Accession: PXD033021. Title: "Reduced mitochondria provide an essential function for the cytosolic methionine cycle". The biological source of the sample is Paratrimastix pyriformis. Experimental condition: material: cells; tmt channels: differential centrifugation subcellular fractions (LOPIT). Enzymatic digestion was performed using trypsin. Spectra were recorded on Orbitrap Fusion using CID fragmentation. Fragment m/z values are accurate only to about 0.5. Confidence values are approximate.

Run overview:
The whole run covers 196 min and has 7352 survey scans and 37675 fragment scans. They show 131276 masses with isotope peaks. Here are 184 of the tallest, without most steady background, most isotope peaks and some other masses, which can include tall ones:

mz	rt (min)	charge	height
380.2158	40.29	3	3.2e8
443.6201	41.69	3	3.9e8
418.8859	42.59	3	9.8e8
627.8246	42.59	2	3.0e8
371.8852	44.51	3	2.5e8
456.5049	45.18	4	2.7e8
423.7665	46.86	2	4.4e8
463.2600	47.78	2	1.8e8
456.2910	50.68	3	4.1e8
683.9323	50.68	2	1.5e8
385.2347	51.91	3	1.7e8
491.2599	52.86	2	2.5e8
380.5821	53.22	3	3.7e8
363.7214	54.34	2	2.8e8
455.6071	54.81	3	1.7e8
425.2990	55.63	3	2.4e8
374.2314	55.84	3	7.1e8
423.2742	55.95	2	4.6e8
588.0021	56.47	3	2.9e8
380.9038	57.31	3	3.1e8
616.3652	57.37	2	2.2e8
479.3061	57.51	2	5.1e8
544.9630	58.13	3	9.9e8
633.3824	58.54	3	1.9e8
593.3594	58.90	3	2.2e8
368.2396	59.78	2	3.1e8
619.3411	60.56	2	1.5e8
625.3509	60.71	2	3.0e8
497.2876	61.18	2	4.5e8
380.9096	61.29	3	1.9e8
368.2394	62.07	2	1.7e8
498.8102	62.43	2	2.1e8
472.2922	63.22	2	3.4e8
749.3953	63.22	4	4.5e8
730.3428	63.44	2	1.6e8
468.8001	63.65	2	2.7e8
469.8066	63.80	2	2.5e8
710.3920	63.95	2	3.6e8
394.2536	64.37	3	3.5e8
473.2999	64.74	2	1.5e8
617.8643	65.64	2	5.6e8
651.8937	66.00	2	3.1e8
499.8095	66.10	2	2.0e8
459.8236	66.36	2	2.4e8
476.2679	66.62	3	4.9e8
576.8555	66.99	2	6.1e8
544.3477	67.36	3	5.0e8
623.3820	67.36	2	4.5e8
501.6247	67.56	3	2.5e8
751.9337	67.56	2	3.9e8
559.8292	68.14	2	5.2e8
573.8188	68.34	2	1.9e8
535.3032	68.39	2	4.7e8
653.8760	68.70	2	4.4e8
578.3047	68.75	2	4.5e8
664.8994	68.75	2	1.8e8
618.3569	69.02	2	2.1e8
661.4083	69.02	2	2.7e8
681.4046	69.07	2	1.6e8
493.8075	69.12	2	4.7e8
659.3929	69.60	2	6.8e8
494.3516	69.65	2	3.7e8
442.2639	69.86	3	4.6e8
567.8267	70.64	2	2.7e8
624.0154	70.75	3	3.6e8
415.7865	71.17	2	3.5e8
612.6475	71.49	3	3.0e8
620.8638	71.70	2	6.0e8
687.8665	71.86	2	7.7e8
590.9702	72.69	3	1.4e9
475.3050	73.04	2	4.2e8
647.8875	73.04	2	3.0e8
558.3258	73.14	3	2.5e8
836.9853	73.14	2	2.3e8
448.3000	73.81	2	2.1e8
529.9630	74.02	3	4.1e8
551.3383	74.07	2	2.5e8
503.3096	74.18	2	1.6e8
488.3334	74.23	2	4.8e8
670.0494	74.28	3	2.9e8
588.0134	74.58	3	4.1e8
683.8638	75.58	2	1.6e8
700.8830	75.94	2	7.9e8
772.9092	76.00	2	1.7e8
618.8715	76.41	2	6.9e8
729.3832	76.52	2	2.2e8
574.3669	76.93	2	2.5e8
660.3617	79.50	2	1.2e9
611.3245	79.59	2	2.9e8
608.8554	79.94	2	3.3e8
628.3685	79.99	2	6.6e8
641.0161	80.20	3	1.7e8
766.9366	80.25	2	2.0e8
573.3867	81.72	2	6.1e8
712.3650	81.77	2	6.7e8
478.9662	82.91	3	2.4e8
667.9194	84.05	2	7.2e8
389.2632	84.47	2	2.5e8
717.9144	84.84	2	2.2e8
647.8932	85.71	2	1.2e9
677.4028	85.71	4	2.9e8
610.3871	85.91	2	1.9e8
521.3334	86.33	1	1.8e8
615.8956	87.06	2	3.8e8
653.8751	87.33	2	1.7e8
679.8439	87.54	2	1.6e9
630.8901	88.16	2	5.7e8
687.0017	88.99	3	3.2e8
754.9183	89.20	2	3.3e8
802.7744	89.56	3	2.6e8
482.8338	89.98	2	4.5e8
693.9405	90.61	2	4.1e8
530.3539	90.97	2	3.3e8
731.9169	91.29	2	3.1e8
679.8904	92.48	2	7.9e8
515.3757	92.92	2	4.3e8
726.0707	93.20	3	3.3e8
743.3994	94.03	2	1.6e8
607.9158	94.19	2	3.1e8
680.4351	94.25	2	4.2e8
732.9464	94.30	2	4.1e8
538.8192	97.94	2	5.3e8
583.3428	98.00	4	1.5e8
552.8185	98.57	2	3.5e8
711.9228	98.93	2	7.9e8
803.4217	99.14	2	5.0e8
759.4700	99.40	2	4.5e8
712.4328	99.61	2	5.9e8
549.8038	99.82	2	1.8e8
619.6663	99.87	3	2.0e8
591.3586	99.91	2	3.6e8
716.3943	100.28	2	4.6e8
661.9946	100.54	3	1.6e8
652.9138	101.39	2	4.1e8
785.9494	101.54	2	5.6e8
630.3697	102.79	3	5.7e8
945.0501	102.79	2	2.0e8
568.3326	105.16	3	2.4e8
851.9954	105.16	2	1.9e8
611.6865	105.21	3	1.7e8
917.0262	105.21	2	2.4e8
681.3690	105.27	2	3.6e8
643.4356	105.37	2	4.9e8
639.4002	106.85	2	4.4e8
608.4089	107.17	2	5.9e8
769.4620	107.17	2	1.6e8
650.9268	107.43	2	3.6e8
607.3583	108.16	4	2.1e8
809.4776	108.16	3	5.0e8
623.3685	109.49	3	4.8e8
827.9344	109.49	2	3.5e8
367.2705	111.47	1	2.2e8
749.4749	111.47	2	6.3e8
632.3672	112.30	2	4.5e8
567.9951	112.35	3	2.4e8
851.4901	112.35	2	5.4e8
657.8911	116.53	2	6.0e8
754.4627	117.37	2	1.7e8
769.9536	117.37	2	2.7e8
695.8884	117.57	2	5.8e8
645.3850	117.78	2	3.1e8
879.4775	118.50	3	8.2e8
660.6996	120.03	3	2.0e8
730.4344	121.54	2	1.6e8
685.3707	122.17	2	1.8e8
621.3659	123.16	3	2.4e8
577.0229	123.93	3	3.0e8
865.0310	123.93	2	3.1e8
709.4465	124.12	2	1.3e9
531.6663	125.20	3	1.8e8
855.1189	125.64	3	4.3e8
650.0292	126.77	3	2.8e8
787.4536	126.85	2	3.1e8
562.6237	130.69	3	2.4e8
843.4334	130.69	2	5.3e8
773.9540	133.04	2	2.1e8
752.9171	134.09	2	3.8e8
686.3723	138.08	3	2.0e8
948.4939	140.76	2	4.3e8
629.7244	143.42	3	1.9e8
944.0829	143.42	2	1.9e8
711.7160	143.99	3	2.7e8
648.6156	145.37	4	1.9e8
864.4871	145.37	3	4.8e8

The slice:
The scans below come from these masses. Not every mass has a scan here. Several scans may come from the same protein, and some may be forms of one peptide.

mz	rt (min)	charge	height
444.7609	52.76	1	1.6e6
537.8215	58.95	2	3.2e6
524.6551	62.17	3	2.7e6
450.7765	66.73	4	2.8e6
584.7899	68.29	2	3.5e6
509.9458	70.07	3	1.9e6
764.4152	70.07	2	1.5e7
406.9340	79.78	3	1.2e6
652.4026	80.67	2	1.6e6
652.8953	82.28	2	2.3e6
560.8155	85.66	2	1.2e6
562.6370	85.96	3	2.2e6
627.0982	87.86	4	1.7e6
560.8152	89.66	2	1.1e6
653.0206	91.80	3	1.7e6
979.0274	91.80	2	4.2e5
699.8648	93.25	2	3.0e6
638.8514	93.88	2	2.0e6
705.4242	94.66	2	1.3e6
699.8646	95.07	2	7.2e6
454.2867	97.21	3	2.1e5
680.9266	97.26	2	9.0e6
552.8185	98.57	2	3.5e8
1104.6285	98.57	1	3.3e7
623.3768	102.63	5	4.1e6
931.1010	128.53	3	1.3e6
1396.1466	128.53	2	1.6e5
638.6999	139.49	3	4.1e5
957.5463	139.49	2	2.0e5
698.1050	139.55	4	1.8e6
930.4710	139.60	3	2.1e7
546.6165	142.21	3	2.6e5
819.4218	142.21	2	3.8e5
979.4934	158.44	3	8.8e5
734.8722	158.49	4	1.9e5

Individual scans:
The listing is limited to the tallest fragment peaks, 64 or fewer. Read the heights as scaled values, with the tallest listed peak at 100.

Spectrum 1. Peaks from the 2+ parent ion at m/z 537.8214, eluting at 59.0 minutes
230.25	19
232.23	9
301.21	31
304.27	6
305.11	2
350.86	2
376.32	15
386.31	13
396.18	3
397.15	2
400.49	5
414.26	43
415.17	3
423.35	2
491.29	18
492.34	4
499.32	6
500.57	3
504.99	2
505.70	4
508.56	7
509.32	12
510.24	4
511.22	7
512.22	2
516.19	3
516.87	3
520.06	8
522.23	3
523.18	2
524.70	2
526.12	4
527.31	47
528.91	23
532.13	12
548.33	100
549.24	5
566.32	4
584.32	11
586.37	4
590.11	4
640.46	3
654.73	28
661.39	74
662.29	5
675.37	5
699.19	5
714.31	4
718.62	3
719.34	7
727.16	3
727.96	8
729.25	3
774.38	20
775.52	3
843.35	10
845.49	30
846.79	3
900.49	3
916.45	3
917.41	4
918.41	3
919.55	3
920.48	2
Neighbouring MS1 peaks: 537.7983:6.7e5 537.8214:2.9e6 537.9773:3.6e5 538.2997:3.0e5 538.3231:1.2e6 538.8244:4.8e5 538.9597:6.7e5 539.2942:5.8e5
Peptide: TQAILGDK(+229.16), probability 0.99
Annotated peaks: b2 at 230.25 | b3 at 301.21 | y1 at 376.32 | b4-18 at 396.18 | b4 at 414.26 | b4 iso1 at 415.17 | y2 at 491.29 | y2 iso1 at 492.34 | a5 at 499.32 | b5-18 at 509.32 | b5 at 527.31 | precursor-18^2 at 528.91 | y3 at 548.33 | y3 iso1 at 549.24 | b6-18 at 566.32 | b6 at 584.32 | y4 at 661.39 | y4 iso1 at 662.29 | y5 at 774.38 | y5 iso1 at 775.52 | y6 at 845.49

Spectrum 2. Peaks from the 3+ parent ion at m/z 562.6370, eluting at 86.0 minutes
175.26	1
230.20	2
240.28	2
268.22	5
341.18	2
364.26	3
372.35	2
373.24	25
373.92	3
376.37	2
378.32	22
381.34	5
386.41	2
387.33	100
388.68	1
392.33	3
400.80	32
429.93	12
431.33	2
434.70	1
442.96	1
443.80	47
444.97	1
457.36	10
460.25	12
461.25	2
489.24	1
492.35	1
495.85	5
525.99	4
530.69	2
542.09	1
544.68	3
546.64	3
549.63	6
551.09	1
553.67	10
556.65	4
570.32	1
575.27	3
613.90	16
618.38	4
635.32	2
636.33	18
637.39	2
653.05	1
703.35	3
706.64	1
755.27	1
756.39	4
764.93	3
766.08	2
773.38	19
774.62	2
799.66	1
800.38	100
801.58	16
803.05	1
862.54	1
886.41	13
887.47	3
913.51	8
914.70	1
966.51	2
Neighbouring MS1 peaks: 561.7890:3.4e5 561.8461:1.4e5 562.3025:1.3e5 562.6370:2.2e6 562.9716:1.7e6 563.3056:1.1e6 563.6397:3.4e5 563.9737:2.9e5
Peptide: (+229.16)-VGYSHLPQDWVR, probability 0.99
Annotated peaks: b5-18^2 at 378.32 | b5^2 at 387.33 | y6^2 at 400.80 | b6^2 at 443.80 | y7^2 at 457.36 | y3 at 460.25 | y3 iso1 at 461.25 | y8^2 at 525.99 | y4 at 575.27 | b9^2 at 613.90 | b4-18 at 618.38 | b4 at 636.33 | b4 iso1 at 637.39 | y5 at 703.35 | b5 at 773.38 | y6 at 800.38 | y6 iso1 at 801.58 | b6 at 886.41 | b6 iso1 at 887.47 | y7 at 913.51 | y7 iso1 at 914.70

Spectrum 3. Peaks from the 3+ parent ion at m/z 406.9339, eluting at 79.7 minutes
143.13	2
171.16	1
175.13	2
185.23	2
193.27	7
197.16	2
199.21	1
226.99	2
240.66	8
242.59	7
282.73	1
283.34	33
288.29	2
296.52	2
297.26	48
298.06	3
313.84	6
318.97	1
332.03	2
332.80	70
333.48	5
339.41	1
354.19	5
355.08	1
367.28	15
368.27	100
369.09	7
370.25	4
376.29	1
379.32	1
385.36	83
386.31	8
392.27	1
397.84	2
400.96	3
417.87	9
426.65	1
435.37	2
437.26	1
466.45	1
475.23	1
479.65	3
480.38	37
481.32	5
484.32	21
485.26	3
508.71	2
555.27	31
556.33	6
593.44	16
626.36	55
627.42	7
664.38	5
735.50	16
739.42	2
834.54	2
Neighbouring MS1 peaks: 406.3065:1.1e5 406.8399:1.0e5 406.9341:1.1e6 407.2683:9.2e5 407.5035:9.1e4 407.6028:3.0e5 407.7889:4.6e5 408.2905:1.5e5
Peptide: (+229.16)-HLLAAVPLR, probability 0.99
Annotated peaks: y3^2 at 193.27 | b2^2 at 240.66 | y4^2 at 242.59 | b3^2 at 297.26 | y6^2 at 313.84 | b4^2 at 332.80 | b1 at 367.28 | b5^2 at 368.27 | y3 at 385.36 | y3 iso1 at 386.31 | precursor-18^3 at 400.96 | b6^2 at 417.87 | b2 at 480.38 | b2 iso1 at 481.32 | y4 at 484.32 | y4 iso1 at 485.26 | y5 at 555.27 | y5 iso1 at 556.33 | b3 at 593.44 | y6 at 626.36 | y6 iso1 at 627.42 | b4 at 664.38 | b5 at 735.50 | y7 at 739.42 | b6 at 834.54

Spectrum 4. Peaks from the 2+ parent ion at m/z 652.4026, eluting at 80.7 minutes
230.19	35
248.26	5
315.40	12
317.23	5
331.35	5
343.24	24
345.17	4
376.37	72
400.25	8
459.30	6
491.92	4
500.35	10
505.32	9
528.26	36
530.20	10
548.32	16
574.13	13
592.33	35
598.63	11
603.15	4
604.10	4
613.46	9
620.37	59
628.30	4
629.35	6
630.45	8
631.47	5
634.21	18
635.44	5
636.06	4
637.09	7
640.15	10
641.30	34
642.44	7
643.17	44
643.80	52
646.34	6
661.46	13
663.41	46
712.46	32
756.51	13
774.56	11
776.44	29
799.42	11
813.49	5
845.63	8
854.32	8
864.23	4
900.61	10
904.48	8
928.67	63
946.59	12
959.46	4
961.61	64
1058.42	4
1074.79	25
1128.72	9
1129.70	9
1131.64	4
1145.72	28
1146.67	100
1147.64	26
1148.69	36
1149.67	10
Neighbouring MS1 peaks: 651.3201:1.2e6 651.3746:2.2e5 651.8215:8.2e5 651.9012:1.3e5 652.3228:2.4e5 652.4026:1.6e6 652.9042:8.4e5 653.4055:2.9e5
Against scan 1, the neutral mass is about 229.16 Da heavier. Shared peaks include that scan's y1, y3, y4, y5 and y6. Shifted by that mass: that scan's b2 to 459.30, b5 to 756.51, b6 to 813.49.
Peptide: (+229.16)-TQAILGDK(+229.16), probability 0.99
Annotated peaks: y1 at 376.37 | b2 at 459.30 | y3 at 548.32 | precursor-18^2 at 643.80 | y4 at 661.46 | b5 at 756.51 | y5 at 774.56 | b6 at 813.49 | y6 at 845.63 | a7 at 900.61 | b7 at 928.67

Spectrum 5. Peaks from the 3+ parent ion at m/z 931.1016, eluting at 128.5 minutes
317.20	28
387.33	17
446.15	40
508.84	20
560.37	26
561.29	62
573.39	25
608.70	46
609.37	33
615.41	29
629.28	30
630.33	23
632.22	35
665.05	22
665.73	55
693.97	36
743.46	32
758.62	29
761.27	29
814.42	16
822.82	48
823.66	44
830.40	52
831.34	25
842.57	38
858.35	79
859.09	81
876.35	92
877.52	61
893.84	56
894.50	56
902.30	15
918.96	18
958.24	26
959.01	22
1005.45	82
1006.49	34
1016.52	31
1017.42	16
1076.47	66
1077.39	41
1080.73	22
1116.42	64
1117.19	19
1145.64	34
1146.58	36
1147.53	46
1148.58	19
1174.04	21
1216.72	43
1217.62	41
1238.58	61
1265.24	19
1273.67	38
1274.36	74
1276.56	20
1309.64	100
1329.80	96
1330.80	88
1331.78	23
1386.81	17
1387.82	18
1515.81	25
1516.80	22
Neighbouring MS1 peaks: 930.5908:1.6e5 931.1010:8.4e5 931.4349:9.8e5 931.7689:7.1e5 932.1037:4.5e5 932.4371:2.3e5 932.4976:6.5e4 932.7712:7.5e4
Peptide: (+229.16)-GSLQSQWEALGEEAAEDEADEAAR, probability 0.99
Annotated peaks: y3 at 317.20 | y4 at 446.15 | b7^2 at 508.84 | y5 at 561.29 | b8^2 at 573.39 | b4 at 615.41 | y6 at 632.22 | b12^2 at 758.62 | y7 at 761.27 | b13^2 at 822.82 | b6 at 830.40 | b6 iso1 at 831.34 | b14^2 or y8-18 at 858.35 | y8 at 876.35 | y8 iso1 at 877.52 | b15^2 at 893.84 | y9 at 1005.45 | y9 iso1 at 1006.49 | b7 at 1016.52 | b7 iso1 at 1017.42 | y10 at 1076.47 | y10 iso1 at 1077.39 | b18^2 at 1080.73 | b19^2 at 1116.42 | b8 at 1145.64 | y11 at 1147.53 | y11 iso1 at 1148.58 | b9 at 1216.72 | b9 iso1 at 1217.62 | b22^2 at 1273.67 | y12 at 1276.56 | b10 at 1329.80 | b10 iso1 at 1330.80 | b11 at 1386.81 | b11 iso1 at 1387.82 | b12 at 1515.81 | b12 iso1 at 1516.80

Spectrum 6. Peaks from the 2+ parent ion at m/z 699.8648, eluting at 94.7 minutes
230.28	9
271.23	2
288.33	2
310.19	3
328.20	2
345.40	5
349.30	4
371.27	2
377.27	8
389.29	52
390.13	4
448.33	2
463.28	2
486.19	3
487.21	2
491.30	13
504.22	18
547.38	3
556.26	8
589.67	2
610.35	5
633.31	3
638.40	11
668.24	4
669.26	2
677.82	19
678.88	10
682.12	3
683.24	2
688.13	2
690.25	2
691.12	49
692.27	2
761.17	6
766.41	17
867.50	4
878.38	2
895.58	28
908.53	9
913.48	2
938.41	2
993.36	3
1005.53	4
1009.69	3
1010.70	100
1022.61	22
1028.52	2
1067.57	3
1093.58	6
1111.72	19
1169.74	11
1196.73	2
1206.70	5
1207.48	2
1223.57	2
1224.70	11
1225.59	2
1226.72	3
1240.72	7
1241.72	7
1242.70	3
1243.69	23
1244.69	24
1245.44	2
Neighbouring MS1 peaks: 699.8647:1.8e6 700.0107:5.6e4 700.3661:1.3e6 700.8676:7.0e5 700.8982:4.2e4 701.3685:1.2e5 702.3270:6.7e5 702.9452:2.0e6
Peptide: (+229.16)-FNFQEN(+0.98)TIR, probability 0.99
Annotated peaks: y2-17 at 271.23 | y2 at 288.33 | a1 at 349.30 | y3-18 at 371.27 | b1 at 377.27 | y3 at 389.29 | y3 iso1 at 390.13 | a2 at 463.28 | y4-18 at 486.19 | b2 at 491.30 | y4 at 504.22 | a3 at 610.35 | y5 at 633.31 | b3 at 638.40 | precursor-18^2 at 691.12 | b4 at 766.41 | a5 at 867.50 | b5-17 at 878.38 | b5 at 895.58 | y7 at 908.53 | b6-17 at 993.36 | y8-17 at 1005.53 | b6 at 1010.70 | y8 at 1022.61 | b7-18 at 1093.58 | b7 at 1111.72 | a8 at 1196.73 | b8-18 at 1206.70 | b8 at 1224.70 | b8 iso1 at 1225.59

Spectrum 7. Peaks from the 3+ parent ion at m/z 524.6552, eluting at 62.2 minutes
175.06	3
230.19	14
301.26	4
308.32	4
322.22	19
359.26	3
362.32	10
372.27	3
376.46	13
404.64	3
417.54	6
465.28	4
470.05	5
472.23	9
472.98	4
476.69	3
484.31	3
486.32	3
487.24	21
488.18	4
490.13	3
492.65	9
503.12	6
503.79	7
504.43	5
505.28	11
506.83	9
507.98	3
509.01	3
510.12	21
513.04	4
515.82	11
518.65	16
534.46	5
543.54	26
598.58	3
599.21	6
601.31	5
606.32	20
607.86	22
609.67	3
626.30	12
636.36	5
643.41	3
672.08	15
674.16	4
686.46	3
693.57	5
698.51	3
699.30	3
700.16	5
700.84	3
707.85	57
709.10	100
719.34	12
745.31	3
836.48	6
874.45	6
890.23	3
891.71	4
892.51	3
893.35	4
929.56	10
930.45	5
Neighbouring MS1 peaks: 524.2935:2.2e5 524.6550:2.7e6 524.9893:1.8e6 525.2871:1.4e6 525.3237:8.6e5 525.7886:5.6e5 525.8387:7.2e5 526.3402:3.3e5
Peptide: (+229.16)-AADRPILTEK(+229.16), probability 0.99
Annotated peaks: b1 at 301.26 | b4^2 at 322.22 | y1-17 at 359.26 | b2 at 372.27 | y6^2 at 465.28 | b3 at 487.24 | b3 iso1 at 488.18 | y2 at 505.28 | precursor-18^3 at 518.65 | y7^2 at 543.54 | y3 at 606.32 | b4-17 at 626.30 | y9^2 at 636.36 | b4 at 643.41 | y4 at 719.34 | b6-17 at 836.48 | y6 at 929.56 | y6 iso1 at 930.45

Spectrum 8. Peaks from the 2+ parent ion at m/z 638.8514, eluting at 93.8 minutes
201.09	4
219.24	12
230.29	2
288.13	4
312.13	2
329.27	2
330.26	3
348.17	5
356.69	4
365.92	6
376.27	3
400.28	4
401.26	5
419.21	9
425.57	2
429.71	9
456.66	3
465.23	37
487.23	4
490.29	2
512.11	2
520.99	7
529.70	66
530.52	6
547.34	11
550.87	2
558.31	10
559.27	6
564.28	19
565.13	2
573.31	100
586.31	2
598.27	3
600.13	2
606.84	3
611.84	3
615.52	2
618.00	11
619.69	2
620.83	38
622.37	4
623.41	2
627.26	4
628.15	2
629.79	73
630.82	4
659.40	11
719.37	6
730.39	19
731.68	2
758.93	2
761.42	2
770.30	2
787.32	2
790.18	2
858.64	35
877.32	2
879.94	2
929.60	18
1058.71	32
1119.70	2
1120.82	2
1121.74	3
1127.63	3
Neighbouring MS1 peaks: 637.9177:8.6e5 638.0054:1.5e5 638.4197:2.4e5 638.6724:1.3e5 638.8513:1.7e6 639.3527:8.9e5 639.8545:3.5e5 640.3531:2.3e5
Peptide: (+229.16)-GLSATAQAESL, probability 0.99
Annotated peaks: y2-18 at 201.09 | y2 at 219.24 | y3-18 at 330.26 | y3 at 348.17 | b2 at 400.28 | y4-18 at 401.26 | y4 at 419.21 | b3 at 487.23 | y5 at 547.34 | b4 at 558.31 | precursor-18^2 at 629.79 | b5 at 659.40 | y7 at 719.37 | b6 at 730.39 | b7 at 858.64 | b8 at 929.60 | b9 at 1058.71 | b10-18 at 1127.63

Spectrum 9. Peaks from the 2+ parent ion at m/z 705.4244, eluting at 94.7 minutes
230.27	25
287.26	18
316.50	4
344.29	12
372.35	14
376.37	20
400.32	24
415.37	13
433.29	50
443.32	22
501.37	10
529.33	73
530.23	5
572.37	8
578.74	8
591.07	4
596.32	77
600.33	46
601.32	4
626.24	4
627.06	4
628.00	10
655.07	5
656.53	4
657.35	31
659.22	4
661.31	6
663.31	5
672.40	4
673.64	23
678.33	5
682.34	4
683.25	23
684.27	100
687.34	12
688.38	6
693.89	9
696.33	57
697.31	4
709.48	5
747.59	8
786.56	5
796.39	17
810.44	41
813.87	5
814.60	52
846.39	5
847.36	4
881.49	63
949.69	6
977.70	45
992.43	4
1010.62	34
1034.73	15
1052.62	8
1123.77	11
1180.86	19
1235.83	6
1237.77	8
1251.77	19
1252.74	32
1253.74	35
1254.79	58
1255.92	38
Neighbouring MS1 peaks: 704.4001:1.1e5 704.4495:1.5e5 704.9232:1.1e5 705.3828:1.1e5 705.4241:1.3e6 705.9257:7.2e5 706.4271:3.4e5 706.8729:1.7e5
Peptide: (+229.16)-GLEATLYGK(+229.16), probability 0.99
Annotated peaks: b1 at 287.26 | a2 at 372.35 | y1 at 376.37 | b2 at 400.32 | y2-18 at 415.37 | y2 at 433.29 | a3 at 501.37 | b3 at 529.33 | b3 iso1 at 530.23 | a4 at 572.37 | y3 at 596.32 | b4 at 600.33 | b4 iso1 at 601.32 | b5-18 at 683.25 | precursor-18^2 at 696.33 | y4 at 709.48 | a6 at 786.56 | b6-18 at 796.39 | y5 at 810.44 | b6 at 814.60 | y6 at 881.49 | b7 at 977.70 | y7 at 1010.62 | b8 at 1034.73 | y8 at 1123.77

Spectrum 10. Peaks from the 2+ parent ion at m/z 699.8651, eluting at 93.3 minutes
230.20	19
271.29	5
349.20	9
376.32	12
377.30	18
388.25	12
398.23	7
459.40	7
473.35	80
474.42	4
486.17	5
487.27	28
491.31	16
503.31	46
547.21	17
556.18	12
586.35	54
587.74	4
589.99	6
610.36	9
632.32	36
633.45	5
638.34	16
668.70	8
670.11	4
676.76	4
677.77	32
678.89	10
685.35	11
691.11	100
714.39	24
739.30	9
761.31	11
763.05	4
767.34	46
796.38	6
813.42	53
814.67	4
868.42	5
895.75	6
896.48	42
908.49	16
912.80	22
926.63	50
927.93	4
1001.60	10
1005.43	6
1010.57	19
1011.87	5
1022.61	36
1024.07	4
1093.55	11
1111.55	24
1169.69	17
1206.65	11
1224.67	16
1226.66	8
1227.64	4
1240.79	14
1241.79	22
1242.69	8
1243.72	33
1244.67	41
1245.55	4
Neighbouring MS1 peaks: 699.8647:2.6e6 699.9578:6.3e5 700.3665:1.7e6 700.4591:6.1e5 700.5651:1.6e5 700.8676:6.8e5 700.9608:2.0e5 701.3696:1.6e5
The same precursor as scan 6. A modification may sit on another residue here, which would move the fragments between the two sites. Shared peaks include that scan's b1, b2, b3, b6, b7, b8, y7 and y8.
Peptide: (+229.16)-FNFQ(+0.98)ENTIR, probability 0.99
Annotated peaks: y2-17 at 271.29 | a1 at 349.20 | b1 at 377.30 | b2-18 at 473.35 | b2 at 491.31 | y4 at 503.31 | a3 at 610.36 | y5 at 632.32 | y5 iso1 at 633.45 | b3 at 638.34 | precursor-18^2 at 691.11 | y6 at 761.31 | b4 at 767.34 | a5 at 868.42 | b5 at 896.48 | y7 at 908.49 | y8-17 at 1005.43 | b6 at 1010.57 | y8 at 1022.61 | b7-18 at 1093.55 | b7 at 1111.55 | b8-18 at 1206.65 | b8 at 1224.67

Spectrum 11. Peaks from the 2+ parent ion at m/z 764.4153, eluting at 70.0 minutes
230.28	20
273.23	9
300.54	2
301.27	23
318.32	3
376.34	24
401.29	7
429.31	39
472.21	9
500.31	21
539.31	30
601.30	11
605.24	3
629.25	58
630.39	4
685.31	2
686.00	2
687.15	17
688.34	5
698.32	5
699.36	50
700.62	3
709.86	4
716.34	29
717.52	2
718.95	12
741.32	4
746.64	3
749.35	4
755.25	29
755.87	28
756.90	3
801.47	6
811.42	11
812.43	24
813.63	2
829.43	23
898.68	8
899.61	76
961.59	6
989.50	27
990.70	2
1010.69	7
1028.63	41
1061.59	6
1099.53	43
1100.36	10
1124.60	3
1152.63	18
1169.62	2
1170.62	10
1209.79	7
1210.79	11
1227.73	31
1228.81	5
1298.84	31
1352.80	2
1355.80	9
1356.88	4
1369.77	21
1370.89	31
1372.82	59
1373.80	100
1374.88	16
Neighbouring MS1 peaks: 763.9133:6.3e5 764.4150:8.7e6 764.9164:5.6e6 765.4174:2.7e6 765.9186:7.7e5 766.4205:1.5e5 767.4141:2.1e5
Peptide: (+229.16)-AQAESLC(+57.02)YK(+229.16), probability 0.99
Annotated peaks: a1 at 273.23 | b1 at 301.27 | y1 at 376.34 | a2 at 401.29 | b2 at 429.31 | a3 at 472.21 | b3 at 500.31 | y2 at 539.31 | b4 at 629.25 | b4 iso1 at 630.39 | b5-18 at 698.32 | y3 at 699.36 | b5 at 716.34 | b5 iso1 at 717.52 | precursor-18^2 at 755.25 | a6 at 801.47 | b6-18 at 811.42 | y4 at 812.43 | b6 at 829.43 | y5 at 899.61 | a7 at 961.59 | b7 at 989.50 | b7 iso1 at 990.70 | y6 at 1028.63 | y7 at 1099.53 | y7 iso1 at 1100.36 | a8 at 1124.60 | b8 at 1152.63 | y8 at 1227.73 | y8 iso1 at 1228.81

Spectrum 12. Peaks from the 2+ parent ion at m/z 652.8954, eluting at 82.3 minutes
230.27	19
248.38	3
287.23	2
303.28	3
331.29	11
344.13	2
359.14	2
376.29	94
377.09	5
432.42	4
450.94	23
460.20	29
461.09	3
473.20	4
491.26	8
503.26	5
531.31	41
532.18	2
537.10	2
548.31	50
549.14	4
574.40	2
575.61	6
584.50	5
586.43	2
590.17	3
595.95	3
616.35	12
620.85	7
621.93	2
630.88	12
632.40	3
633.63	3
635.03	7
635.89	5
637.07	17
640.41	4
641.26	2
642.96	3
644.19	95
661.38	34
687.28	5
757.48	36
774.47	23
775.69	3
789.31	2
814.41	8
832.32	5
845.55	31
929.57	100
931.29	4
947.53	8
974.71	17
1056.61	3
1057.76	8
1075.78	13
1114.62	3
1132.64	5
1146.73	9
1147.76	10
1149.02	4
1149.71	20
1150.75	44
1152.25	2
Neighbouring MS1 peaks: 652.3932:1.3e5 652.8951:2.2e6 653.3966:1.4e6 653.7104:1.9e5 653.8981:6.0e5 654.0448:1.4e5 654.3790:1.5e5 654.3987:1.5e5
Relative to scan 4, this peptide measures about 0.99 Da heavier. Recurring here: scan 4's y1, y3, y4, y5 and y6.
Peptide: (+229.16)-TQ(+0.98)AILGDK(+229.16), probability 0.99
Annotated peaks: a1 at 303.28 | b1 at 331.29 | y1 at 376.29 | a2 at 432.42 | b2 at 460.20 | b2 iso1 at 461.09 | y2 at 491.26 | a3 at 503.26 | b3 at 531.31 | b3 iso1 at 532.18 | y3 at 548.31 | y3 iso1 at 549.14 | a4 at 616.35 | precursor-18^2 at 644.19 | y4 at 661.38 | b5 at 757.48 | y5 at 774.47 | b6 at 814.41 | y6 at 845.55 | b7 at 929.57 | y7 at 974.71

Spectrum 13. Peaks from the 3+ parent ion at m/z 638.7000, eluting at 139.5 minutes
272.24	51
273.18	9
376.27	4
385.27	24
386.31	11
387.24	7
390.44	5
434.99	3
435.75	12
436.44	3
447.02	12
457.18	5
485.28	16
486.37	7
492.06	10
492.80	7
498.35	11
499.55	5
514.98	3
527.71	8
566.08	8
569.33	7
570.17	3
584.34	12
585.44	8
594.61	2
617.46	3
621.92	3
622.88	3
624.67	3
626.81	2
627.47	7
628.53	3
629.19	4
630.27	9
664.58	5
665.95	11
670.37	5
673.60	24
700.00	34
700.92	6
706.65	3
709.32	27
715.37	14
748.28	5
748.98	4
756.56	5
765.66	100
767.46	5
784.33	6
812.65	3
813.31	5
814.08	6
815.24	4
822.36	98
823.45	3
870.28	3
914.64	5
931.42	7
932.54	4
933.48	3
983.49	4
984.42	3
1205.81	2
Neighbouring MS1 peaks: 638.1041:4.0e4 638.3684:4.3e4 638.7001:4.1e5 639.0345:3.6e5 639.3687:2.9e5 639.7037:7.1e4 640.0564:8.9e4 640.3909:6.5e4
Peptide: (+229.16)-AAIPQC(+57.02)LFNTALIPR, probability 0.99
Annotated peaks: y2 at 272.24 | y3 at 385.27 | b6^2 at 435.75 | b3 at 485.28 | b3 iso1 at 486.37 | b7^2 at 492.06 | y4 at 498.35 | b8^2 at 566.08 | y5 at 569.33 | y5 iso1 at 570.17 | y6 at 670.37 | b10^2 at 673.60 | b11-18^2 at 700.00 | b11^2 at 709.32 | y12^2 at 715.37 | b12^2 at 765.66 | b13^2 at 822.36 | y8 at 931.42 | y8 iso1 at 932.54 | b7 at 983.49

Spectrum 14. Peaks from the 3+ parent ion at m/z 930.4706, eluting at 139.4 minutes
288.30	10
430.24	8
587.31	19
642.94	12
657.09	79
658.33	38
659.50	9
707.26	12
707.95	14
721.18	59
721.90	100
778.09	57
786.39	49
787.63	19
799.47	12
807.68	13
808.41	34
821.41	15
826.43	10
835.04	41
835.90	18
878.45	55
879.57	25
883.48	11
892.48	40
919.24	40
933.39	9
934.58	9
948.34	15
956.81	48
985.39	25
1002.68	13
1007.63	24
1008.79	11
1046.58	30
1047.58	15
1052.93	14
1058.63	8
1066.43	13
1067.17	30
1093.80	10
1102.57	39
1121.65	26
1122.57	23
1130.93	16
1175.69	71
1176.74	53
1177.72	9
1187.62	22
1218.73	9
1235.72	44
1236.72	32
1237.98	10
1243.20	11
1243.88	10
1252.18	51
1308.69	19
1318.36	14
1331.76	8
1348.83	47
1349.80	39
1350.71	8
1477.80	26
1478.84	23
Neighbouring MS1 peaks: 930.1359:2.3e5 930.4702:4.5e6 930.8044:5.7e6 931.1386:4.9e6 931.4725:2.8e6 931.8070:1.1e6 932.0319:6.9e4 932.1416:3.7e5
Peptide: (+229.16)-AELNEFLEHELNNEGYAGLELR, probability 0.99
Annotated peaks: y2 at 288.30 | b2 at 430.24 | y5 at 587.31 | b9^2 at 657.09 | b11^2 at 778.09 | b5 at 786.39 | y7 at 821.41 | b12^2 at 835.04 | y8 at 878.45 | y8 iso1 at 879.57 | b6 at 933.39 | b14^2 at 956.81 | b15^2 at 985.39 | y17^2 at 1002.68 | y9 at 1007.63 | y9 iso1 at 1008.79 | b7 at 1046.58 | b7 iso1 at 1047.58 | b16^2 at 1066.43 | y18^2 at 1067.17 | y10 at 1121.65 | y10 iso1 at 1122.57 | b18^2 at 1130.93 | b8 at 1175.69 | b8 iso1 at 1176.74 | y11 at 1235.72 | y11 iso1 at 1236.72 | y12 at 1348.83 | y12 iso1 at 1349.80 | y13 at 1477.80 | y13 iso1 at 1478.84

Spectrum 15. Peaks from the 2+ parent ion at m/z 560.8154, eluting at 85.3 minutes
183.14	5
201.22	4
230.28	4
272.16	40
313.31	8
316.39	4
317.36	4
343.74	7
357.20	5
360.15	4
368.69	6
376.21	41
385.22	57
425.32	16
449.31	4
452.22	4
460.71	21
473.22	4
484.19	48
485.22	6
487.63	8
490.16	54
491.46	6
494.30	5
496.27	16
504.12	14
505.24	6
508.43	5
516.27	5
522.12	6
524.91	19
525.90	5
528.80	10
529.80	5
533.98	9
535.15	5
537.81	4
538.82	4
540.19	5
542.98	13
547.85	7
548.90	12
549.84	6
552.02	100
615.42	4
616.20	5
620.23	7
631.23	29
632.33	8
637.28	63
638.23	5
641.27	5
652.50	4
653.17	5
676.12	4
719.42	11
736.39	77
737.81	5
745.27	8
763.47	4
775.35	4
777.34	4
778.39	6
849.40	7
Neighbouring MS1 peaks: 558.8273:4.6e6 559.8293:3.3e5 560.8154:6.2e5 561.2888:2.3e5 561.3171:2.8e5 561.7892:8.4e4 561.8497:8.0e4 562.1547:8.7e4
Peptide: (+42.01)-SAAIVM(+15.99)NK(+229.16), probability 0.99
Annotated peaks: b3 at 272.16 | a4 at 357.20 | y4^2 at 368.69 | y1 at 376.21 | b4 at 385.22 | y5^2 at 425.32 | y6^2 at 460.71 | y2-17 at 473.22 | b5 at 484.19 | b5 iso1 at 485.22 | y2 at 490.16 | y7^2 at 496.27 | precursor-18^2 at 552.02 | y3-17 at 620.23 | b6 at 631.23 | b6 iso1 at 632.33 | y3 at 637.28 | y3 iso1 at 638.23 | y4-17 at 719.42 | y4 at 736.39 | b7 at 745.27 | y5 at 849.40

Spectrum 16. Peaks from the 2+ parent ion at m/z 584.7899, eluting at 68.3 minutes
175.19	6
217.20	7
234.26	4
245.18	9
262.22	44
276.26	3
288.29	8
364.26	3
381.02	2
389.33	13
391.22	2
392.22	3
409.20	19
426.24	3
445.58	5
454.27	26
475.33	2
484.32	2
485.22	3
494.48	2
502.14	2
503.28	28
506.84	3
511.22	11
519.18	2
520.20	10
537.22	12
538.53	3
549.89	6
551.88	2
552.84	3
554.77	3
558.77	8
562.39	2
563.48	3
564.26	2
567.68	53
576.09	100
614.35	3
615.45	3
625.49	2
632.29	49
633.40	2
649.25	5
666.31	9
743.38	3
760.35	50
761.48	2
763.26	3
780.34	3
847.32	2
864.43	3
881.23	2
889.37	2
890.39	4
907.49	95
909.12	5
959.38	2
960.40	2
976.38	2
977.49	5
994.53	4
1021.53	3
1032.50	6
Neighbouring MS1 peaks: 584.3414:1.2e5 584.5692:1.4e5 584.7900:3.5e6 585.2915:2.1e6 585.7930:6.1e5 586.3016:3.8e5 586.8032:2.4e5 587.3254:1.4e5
Against scan 6, this peptide measures about 230.15 Da lighter. Shared peaks include that scan's y2 and y3. Moved by the same mass: scan 6's b6 to 780.34, b8 to 994.53.
Peptide: FNFQENTIR, probability 0.99
Annotated peaks: y1 at 175.19 | a2 at 234.26 | b2-17 at 245.18 | b2 at 262.22 | y2 at 288.29 | y3 at 389.33 | b3-18 at 391.22 | b3-17 at 392.22 | b3 at 409.20 | y7^2 at 454.27 | y4-18 at 485.22 | y4 at 503.28 | y8^2 at 511.22 | b4-17 at 520.20 | b4 at 537.22 | precursor-18^2 at 576.09 | y5-18 at 614.35 | y5 at 632.29 | y5 iso1 at 633.40 | b5-17 at 649.25 | b5 at 666.31 | y6-17 at 743.38 | y6 at 760.35 | y6 iso1 at 761.48 | b6-17 at 763.26 | b6 at 780.34 | b7-17 at 864.43 | y7-17 at 890.39 | y7 at 907.49 | b8-17 at 977.49 | b8 at 994.53 | y8 at 1021.53

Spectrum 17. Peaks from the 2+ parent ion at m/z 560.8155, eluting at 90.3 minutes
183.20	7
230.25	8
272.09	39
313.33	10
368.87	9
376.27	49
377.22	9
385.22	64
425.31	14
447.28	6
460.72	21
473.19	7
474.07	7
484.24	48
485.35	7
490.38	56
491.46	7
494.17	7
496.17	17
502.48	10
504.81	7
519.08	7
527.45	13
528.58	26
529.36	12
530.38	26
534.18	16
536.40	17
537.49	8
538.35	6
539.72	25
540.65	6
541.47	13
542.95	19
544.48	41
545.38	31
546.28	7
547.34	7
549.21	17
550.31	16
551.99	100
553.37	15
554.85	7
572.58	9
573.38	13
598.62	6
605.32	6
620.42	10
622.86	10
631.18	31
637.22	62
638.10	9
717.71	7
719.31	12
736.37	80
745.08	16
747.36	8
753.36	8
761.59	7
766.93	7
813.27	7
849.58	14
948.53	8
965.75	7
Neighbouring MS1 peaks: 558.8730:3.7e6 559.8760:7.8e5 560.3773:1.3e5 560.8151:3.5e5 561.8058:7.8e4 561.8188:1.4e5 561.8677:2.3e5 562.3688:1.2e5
Same precursor as scan 15, but 5 min later. Recurring here: that scan's y2, y3, y4, y4^2, y5, y5^2, y6^2 and y7^2.
Peptide: (+42.01)-SAAIVM(+15.99)NK(+229.16), probability 0.99
Annotated peaks: b2-18 at 183.20 | b3 at 272.09 | y4^2 at 368.87 | y1 at 376.27 | y1 iso1 at 377.22 | b4 at 385.22 | y5^2 at 425.31 | y6^2 at 460.72 | y2-17 at 473.19 | b5 at 484.24 | b5 iso1 at 485.35 | y2 at 490.38 | y2 iso1 at 491.46 | y7^2 at 496.17 | precursor-18^2 at 551.99 | b6 at 631.18 | y3 at 637.22 | y3 iso1 at 638.10 | y4-17 at 719.31 | y4 at 736.37 | y5 at 849.58

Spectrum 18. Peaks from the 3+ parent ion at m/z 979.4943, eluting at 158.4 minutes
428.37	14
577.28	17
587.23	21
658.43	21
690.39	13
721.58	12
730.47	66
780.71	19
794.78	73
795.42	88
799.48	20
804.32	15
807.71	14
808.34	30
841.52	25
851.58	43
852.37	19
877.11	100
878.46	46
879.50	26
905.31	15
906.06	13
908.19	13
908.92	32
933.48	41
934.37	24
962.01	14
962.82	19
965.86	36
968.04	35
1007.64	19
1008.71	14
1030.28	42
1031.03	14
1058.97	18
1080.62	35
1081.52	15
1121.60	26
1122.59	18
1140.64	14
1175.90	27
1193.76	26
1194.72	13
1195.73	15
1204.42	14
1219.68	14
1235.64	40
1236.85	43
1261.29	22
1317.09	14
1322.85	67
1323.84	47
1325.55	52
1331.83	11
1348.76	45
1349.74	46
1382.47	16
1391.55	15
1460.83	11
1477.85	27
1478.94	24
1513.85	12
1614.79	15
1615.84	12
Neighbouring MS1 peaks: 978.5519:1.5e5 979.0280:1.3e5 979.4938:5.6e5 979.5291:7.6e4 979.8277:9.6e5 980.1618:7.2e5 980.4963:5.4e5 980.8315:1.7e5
Against scan 14, the neutral mass is about 147.07 Da heavier. Shared peaks include that scan's y5, y8, y9, y10, y11, y12 and y13. Shifted by that mass: that scan's b2 to 577.28 (b3 here), b5 to 933.48 (b6 here), b6 to 1080.62 (b7 here), b7 to 1193.76 (b8 here), b8 to 1322.85 (b9 here).
Peptide: (+229.16)-FAELNEFLEHELNNEGYAGLELR, probability 0.99
Annotated peaks: b3 at 577.28 | y5 at 587.23 | y6 at 658.43 | b4 at 690.39 | b10^2 or y13-18^2 at 730.47 | b11^2 at 794.78 | y14^2 at 808.34 | b12^2 at 851.58 | y8 at 878.46 | y8 iso1 at 879.50 | b13^2 at 908.92 | b6 at 933.48 | b6 iso1 at 934.37 | b14^2 at 965.86 | y9 at 1007.64 | y9 iso1 at 1008.71 | b15^2 at 1030.28 | b7 at 1080.62 | b7 iso1 at 1081.52 | y10 at 1121.60 | y10 iso1 at 1122.59 | b18^2 at 1175.90 | b8 at 1193.76 | b8 iso1 at 1194.72 | b19^2 at 1204.42 | y11 at 1235.64 | b9 at 1322.85 | b9 iso1 at 1323.84 | b21^2 at 1325.55 | y12 at 1348.76 | y12 iso1 at 1349.74 | y13 at 1477.85 | y13 iso1 at 1478.94 | y14 at 1614.79 | y14 iso1 at 1615.84

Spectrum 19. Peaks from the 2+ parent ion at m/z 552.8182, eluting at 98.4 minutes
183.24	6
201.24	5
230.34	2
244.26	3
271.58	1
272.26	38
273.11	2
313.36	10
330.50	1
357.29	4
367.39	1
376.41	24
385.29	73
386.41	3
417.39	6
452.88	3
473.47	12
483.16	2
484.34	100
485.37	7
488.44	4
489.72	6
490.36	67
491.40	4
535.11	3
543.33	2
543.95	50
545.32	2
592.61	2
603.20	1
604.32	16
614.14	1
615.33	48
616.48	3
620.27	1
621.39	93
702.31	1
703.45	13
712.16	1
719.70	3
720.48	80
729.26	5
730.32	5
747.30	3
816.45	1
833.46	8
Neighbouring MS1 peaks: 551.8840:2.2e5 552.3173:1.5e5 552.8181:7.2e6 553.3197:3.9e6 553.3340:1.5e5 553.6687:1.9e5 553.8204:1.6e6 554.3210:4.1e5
Against scan 15, this peptide measures about 15.99 Da lighter. Shared peaks include that scan's b3, b4, b5, y1 and y2. Shifted by that mass, divided by the ion's charge: that scan's b6 to 615.33, y3 to 621.39, y4 to 720.48, y5 to 833.46, y5^2 to 417.39.
Peptide: (+42.01)-SAAIVMNK(+229.16), probability 0.99
Annotated peaks: b2-18 at 183.24 | b2 at 201.24 | a3 at 244.26 | b3 at 272.26 | a4 at 357.29 | y1 at 376.41 | b4 at 385.29 | b4 iso1 at 386.41 | y5^2 at 417.39 | y6^2 at 452.88 | y2-17 at 473.47 | b5 at 484.34 | b5 iso1 at 485.37 | y7^2 at 488.44 | y2 at 490.36 | y2 iso1 at 491.40 | precursor-18^2 at 543.95 | y3-17 at 604.32 | b6 at 615.33 | b6 iso1 at 616.48 | y3 at 621.39 | y4-17 at 703.45 | y4 at 720.48 | y5 at 833.46

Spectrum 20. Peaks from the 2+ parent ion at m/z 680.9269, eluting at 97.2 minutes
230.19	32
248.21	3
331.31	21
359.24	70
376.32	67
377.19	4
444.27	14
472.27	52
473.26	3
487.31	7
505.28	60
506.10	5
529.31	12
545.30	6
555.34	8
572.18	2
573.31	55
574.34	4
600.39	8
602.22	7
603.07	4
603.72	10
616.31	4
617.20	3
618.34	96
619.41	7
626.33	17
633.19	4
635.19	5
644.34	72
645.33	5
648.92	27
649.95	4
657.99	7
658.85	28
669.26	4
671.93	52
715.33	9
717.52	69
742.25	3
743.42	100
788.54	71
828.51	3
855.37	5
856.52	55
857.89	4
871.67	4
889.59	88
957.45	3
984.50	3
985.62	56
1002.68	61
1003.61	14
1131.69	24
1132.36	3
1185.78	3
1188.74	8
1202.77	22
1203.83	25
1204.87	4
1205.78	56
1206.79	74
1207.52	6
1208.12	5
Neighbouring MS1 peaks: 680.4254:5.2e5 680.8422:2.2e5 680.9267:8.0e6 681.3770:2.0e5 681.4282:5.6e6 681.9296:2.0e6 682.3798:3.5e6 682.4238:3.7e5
Peptide: (+229.16)-ELTAVIQ(+0.98)K(+229.16), probability 0.99
Annotated peaks: a1 at 331.31 | b1 at 359.24 | y1 at 376.32 | y1 iso1 at 377.19 | a2 at 444.27 | b2 at 472.27 | b2 iso1 at 473.26 | y2-18 at 487.31 | y2 at 505.28 | y2 iso1 at 506.10 | a3 at 545.30 | b3-18 at 555.34 | b3 at 573.31 | b3 iso1 at 574.34 | y3-18 at 600.39 | y3 at 618.34 | y3 iso1 at 619.41 | b4-18 at 626.33 | b4 at 644.34 | b4 iso1 at 645.33 | precursor-18^2 at 671.93 | y4 at 717.52 | b5 at 743.42 | y5 at 788.54 | a6 at 828.51 | b6 at 856.52 | y6-18 at 871.67 | y6 at 889.59 | b7 at 985.62 | y7 at 1002.68 | y7 iso1 at 1003.61

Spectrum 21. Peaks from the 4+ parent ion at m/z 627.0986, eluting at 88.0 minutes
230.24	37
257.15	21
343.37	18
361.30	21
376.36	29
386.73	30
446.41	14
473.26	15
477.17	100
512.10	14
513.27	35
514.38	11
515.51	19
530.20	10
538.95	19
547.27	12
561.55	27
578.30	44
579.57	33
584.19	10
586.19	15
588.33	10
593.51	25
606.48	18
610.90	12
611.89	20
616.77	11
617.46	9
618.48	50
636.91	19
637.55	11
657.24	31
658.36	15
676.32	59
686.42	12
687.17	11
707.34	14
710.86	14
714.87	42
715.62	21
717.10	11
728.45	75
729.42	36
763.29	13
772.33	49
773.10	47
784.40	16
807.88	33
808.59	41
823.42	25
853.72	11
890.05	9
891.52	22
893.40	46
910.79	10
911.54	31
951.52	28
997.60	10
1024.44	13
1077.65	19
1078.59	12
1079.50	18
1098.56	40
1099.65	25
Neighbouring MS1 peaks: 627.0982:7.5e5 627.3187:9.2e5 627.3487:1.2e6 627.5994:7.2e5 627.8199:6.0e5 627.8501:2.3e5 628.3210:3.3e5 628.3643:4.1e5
Peptide: (+229.16)-WVAAAYADGVDK(+229.16)DTAHK(+229.16), probability 0.99
Annotated peaks: y2^2 at 257.15 | y4^2 at 343.37 | y1 at 376.36 | y9^3 at 477.17 | y2 at 513.27 | y2 iso1 at 514.38 | y10^3 or b2 at 515.51 | y6^2 at 579.57 | y3 at 584.19 | b3 at 586.19 | y12^3 at 593.51 | b10^2 at 617.46 | y7^2 at 636.91 | b4 at 657.24 | b4 iso1 at 658.36 | y8^2 at 686.42 | y9^2 at 714.87 | b5 at 728.45 | b5 iso1 at 729.42 | y10^2 at 772.33 | y11^2 at 807.88 | b12^2 at 853.72 | b6 at 891.52 | b8 at 1077.65 | b8 iso1 at 1078.59

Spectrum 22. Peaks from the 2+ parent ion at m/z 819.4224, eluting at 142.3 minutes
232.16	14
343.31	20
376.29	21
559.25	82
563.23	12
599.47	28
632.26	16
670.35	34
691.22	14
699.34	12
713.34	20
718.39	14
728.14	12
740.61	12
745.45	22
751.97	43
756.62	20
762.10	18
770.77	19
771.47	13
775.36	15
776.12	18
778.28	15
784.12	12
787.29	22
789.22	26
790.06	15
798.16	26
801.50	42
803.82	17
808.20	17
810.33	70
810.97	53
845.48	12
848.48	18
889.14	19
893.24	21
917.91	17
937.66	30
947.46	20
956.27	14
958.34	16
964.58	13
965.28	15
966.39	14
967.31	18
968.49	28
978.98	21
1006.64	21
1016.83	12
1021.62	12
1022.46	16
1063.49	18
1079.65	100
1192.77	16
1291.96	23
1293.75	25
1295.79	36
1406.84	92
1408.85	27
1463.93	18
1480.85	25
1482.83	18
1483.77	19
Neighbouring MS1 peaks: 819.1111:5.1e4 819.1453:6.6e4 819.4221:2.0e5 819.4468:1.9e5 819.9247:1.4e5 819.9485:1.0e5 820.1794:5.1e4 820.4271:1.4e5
Peptide: (+229.16)-DSMQAMLGWITR, probability 0.99
Annotated peaks: b3 at 563.23 | y5 at 632.26 | b4 at 691.22 | y6 or b5-17 at 745.45 | precursor-18^2 at 810.33 | b6 at 893.24 | y8 at 947.46 | b7 at 1006.64 | b8 at 1063.49 | y11 at 1293.75 | b11 at 1463.93

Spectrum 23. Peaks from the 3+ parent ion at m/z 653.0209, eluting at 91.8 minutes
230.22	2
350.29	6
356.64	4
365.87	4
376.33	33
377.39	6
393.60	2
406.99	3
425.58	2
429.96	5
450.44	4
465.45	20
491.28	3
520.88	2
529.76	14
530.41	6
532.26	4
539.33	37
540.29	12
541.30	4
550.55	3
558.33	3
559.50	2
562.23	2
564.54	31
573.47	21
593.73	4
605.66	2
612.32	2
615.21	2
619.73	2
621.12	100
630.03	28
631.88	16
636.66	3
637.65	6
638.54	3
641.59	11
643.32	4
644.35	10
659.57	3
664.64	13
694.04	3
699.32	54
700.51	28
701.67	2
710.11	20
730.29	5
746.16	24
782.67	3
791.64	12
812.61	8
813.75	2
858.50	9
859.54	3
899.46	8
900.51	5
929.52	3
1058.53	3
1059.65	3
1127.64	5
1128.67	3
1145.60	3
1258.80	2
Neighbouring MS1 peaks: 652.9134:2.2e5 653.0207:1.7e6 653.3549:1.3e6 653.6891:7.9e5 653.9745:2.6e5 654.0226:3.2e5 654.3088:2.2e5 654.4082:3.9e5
Relative to scan 11, this peptide measures about 429.22 Da heavier. The peaks in common include that scan's y1, y2, y3 and y5. Moved by the same mass: scan 11's b2 to 858.50 (b7 here), b3 to 929.52 (b8 here), b4 to 1058.53 (b9 here), b5 to 1145.60 (b10 here), b6 to 1258.80 (b11 here).
Peptide: (+229.16)-GLSATAQAESLC(+57.02)YK(+229.16), probability 0.99
Annotated peaks: y3^2 at 350.29 | y1 at 376.33 | y1 iso1 at 377.39 | b8^2 at 465.45 | b9^2 at 529.76 | y2 at 539.33 | y2 iso1 at 540.29 | b4 at 558.33 | b10-18^2 at 564.54 | b10^2 at 573.47 | b11-18^2 at 621.12 | b11^2 at 630.03 | y3 at 699.32 | b12^2 at 710.11 | b13^2 at 791.64 | b7 at 858.50 | b7 iso1 at 859.54 | y5 at 899.46 | y5 iso1 at 900.51 | b8 at 929.52 | b9 at 1058.53 | b10 at 1145.60 | b11 at 1258.80

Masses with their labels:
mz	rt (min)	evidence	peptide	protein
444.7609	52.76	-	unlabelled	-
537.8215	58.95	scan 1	TQAILGDK(+229.16)	40S ribosomal protein S3 (A0ABQ8ULE9)
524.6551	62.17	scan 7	(+229.16)-AADRPILTEK(+229.16)	Armadillo-type fold (A0ABQ8UIE4)
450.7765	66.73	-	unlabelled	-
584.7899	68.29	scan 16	FNFQENTIR	40S ribosomal protein S3 (A0ABQ8ULE9)
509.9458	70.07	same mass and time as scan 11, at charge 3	(+229.16)-AQAESLC(+57.02)YK(+229.16)	40S ribosomal protein S3 (A0ABQ8ULE9)
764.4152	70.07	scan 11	(+229.16)-AQAESLC(+57.02)YK(+229.16)	40S ribosomal protein S3 (A0ABQ8ULE9)
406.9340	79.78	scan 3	(+229.16)-HLLAAVPLR	Armadillo-type fold (A0ABQ8UIE4)
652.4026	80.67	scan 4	(+229.16)-TQAILGDK(+229.16)	40S ribosomal protein S3 (A0ABQ8ULE9)
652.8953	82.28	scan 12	(+229.16)-TQ(+0.98)AILGDK(+229.16)	40S ribosomal protein S3 (A0ABQ8ULE9)
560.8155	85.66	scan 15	(+42.01)-SAAIVM(+15.99)NK(+229.16)	40S ribosomal protein S3 (A0ABQ8ULE9)
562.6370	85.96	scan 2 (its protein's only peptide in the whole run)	(+229.16)-VGYSHLPQDWVR	ADPribosylglycohydrolase superfamily protein (A0ABQ8UP89) (rests on one peptide)
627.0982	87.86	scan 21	(+229.16)-WVAAAYADGVDK(+229.16)DTAHK(+229.16)	Armadillo-type fold (A0ABQ8UIE4)
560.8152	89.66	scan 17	(+42.01)-SAAIVM(+15.99)NK(+229.16)	40S ribosomal protein S3 (A0ABQ8ULE9)
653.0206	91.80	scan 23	(+229.16)-GLSATAQAESLC(+57.02)YK(+229.16)	40S ribosomal protein S3 (A0ABQ8ULE9)
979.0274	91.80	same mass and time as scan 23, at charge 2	(+229.16)-GLSATAQAESLC(+57.02)YK(+229.16)	40S ribosomal protein S3 (A0ABQ8ULE9)
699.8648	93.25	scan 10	(+229.16)-FNFQ(+0.98)ENTIR	40S ribosomal protein S3 (A0ABQ8ULE9)
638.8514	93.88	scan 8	(+229.16)-GLSATAQAESL	40S ribosomal protein S3 (A0ABQ8ULE9)
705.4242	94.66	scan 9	(+229.16)-GLEATLYGK(+229.16)	Armadillo-type fold (A0ABQ8UIE4)
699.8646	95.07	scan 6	(+229.16)-FNFQEN(+0.98)TIR	40S ribosomal protein S3 (A0ABQ8ULE9)
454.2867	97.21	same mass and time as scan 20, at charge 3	(+229.16)-ELTAVIQ(+0.98)K(+229.16)	40S ribosomal protein S3 (A0ABQ8ULE9)
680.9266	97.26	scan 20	(+229.16)-ELTAVIQ(+0.98)K(+229.16)	40S ribosomal protein S3 (A0ABQ8ULE9)
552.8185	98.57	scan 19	(+42.01)-SAAIVMNK(+229.16)	40S ribosomal protein S3 (A0ABQ8ULE9)
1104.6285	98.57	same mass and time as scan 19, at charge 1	(+42.01)-SAAIVMNK(+229.16)	40S ribosomal protein S3 (A0ABQ8ULE9)
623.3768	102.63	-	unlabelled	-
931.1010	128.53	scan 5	(+229.16)-GSLQSQWEALGEEAAEDEADEAAR	Armadillo-type fold (A0ABQ8UIE4)
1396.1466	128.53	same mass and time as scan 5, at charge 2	(+229.16)-GSLQSQWEALGEEAAEDEADEAAR	Armadillo-type fold (A0ABQ8UIE4)
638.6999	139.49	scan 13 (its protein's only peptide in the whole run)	(+229.16)-AAIPQC(+57.02)LFNTALIPR	Actin-related protein 4 - ARP4 (A0ABQ8UG80) (rests on one peptide)
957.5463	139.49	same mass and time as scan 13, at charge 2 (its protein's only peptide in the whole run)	(+229.16)-AAIPQC(+57.02)LFNTALIPR	Actin-related protein 4 - ARP4 (A0ABQ8UG80) (rests on one peptide)
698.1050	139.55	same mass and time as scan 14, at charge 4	(+229.16)-AELNEFLEHELNNEGYAGLELR	40S ribosomal protein S3 (A0ABQ8ULE9)
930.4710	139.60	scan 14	(+229.16)-AELNEFLEHELNNEGYAGLELR	40S ribosomal protein S3 (A0ABQ8ULE9)
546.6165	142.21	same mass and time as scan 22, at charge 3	(+229.16)-DSMQAMLGWITR	Armadillo-type fold (A0ABQ8UIE4)
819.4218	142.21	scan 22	(+229.16)-DSMQAMLGWITR	Armadillo-type fold (A0ABQ8UIE4)
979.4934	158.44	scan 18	(+229.16)-FAELNEFLEHELNNEGYAGLELR	40S ribosomal protein S3 (A0ABQ8ULE9)
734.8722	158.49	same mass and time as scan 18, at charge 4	(+229.16)-FAELNEFLEHELNNEGYAGLELR	40S ribosomal protein S3 (A0ABQ8ULE9)

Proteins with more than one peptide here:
- Scans 1, 4, 6, 8, 10, 11, 12, 14, 15, 16, 17, 18, 19, 20 and 23: 9 peptides of 40S ribosomal protein S3 (PAPYR_4798, A0ABQ8ULE9). These scans cover residues 2-9, 20-42, 57-64, 70-77, 79-87 and 97-110 of its 264 residues.
- Scans 3, 5, 7, 9, 21 and 22: 6 peptides of Armadillo-type fold (PAPYR_6159, A0ABQ8UIE4). These scans cover residues 317-328, 796-804, 831-840, 1047-1070, 1434-1450 and 1487-1495 of its 1738 residues.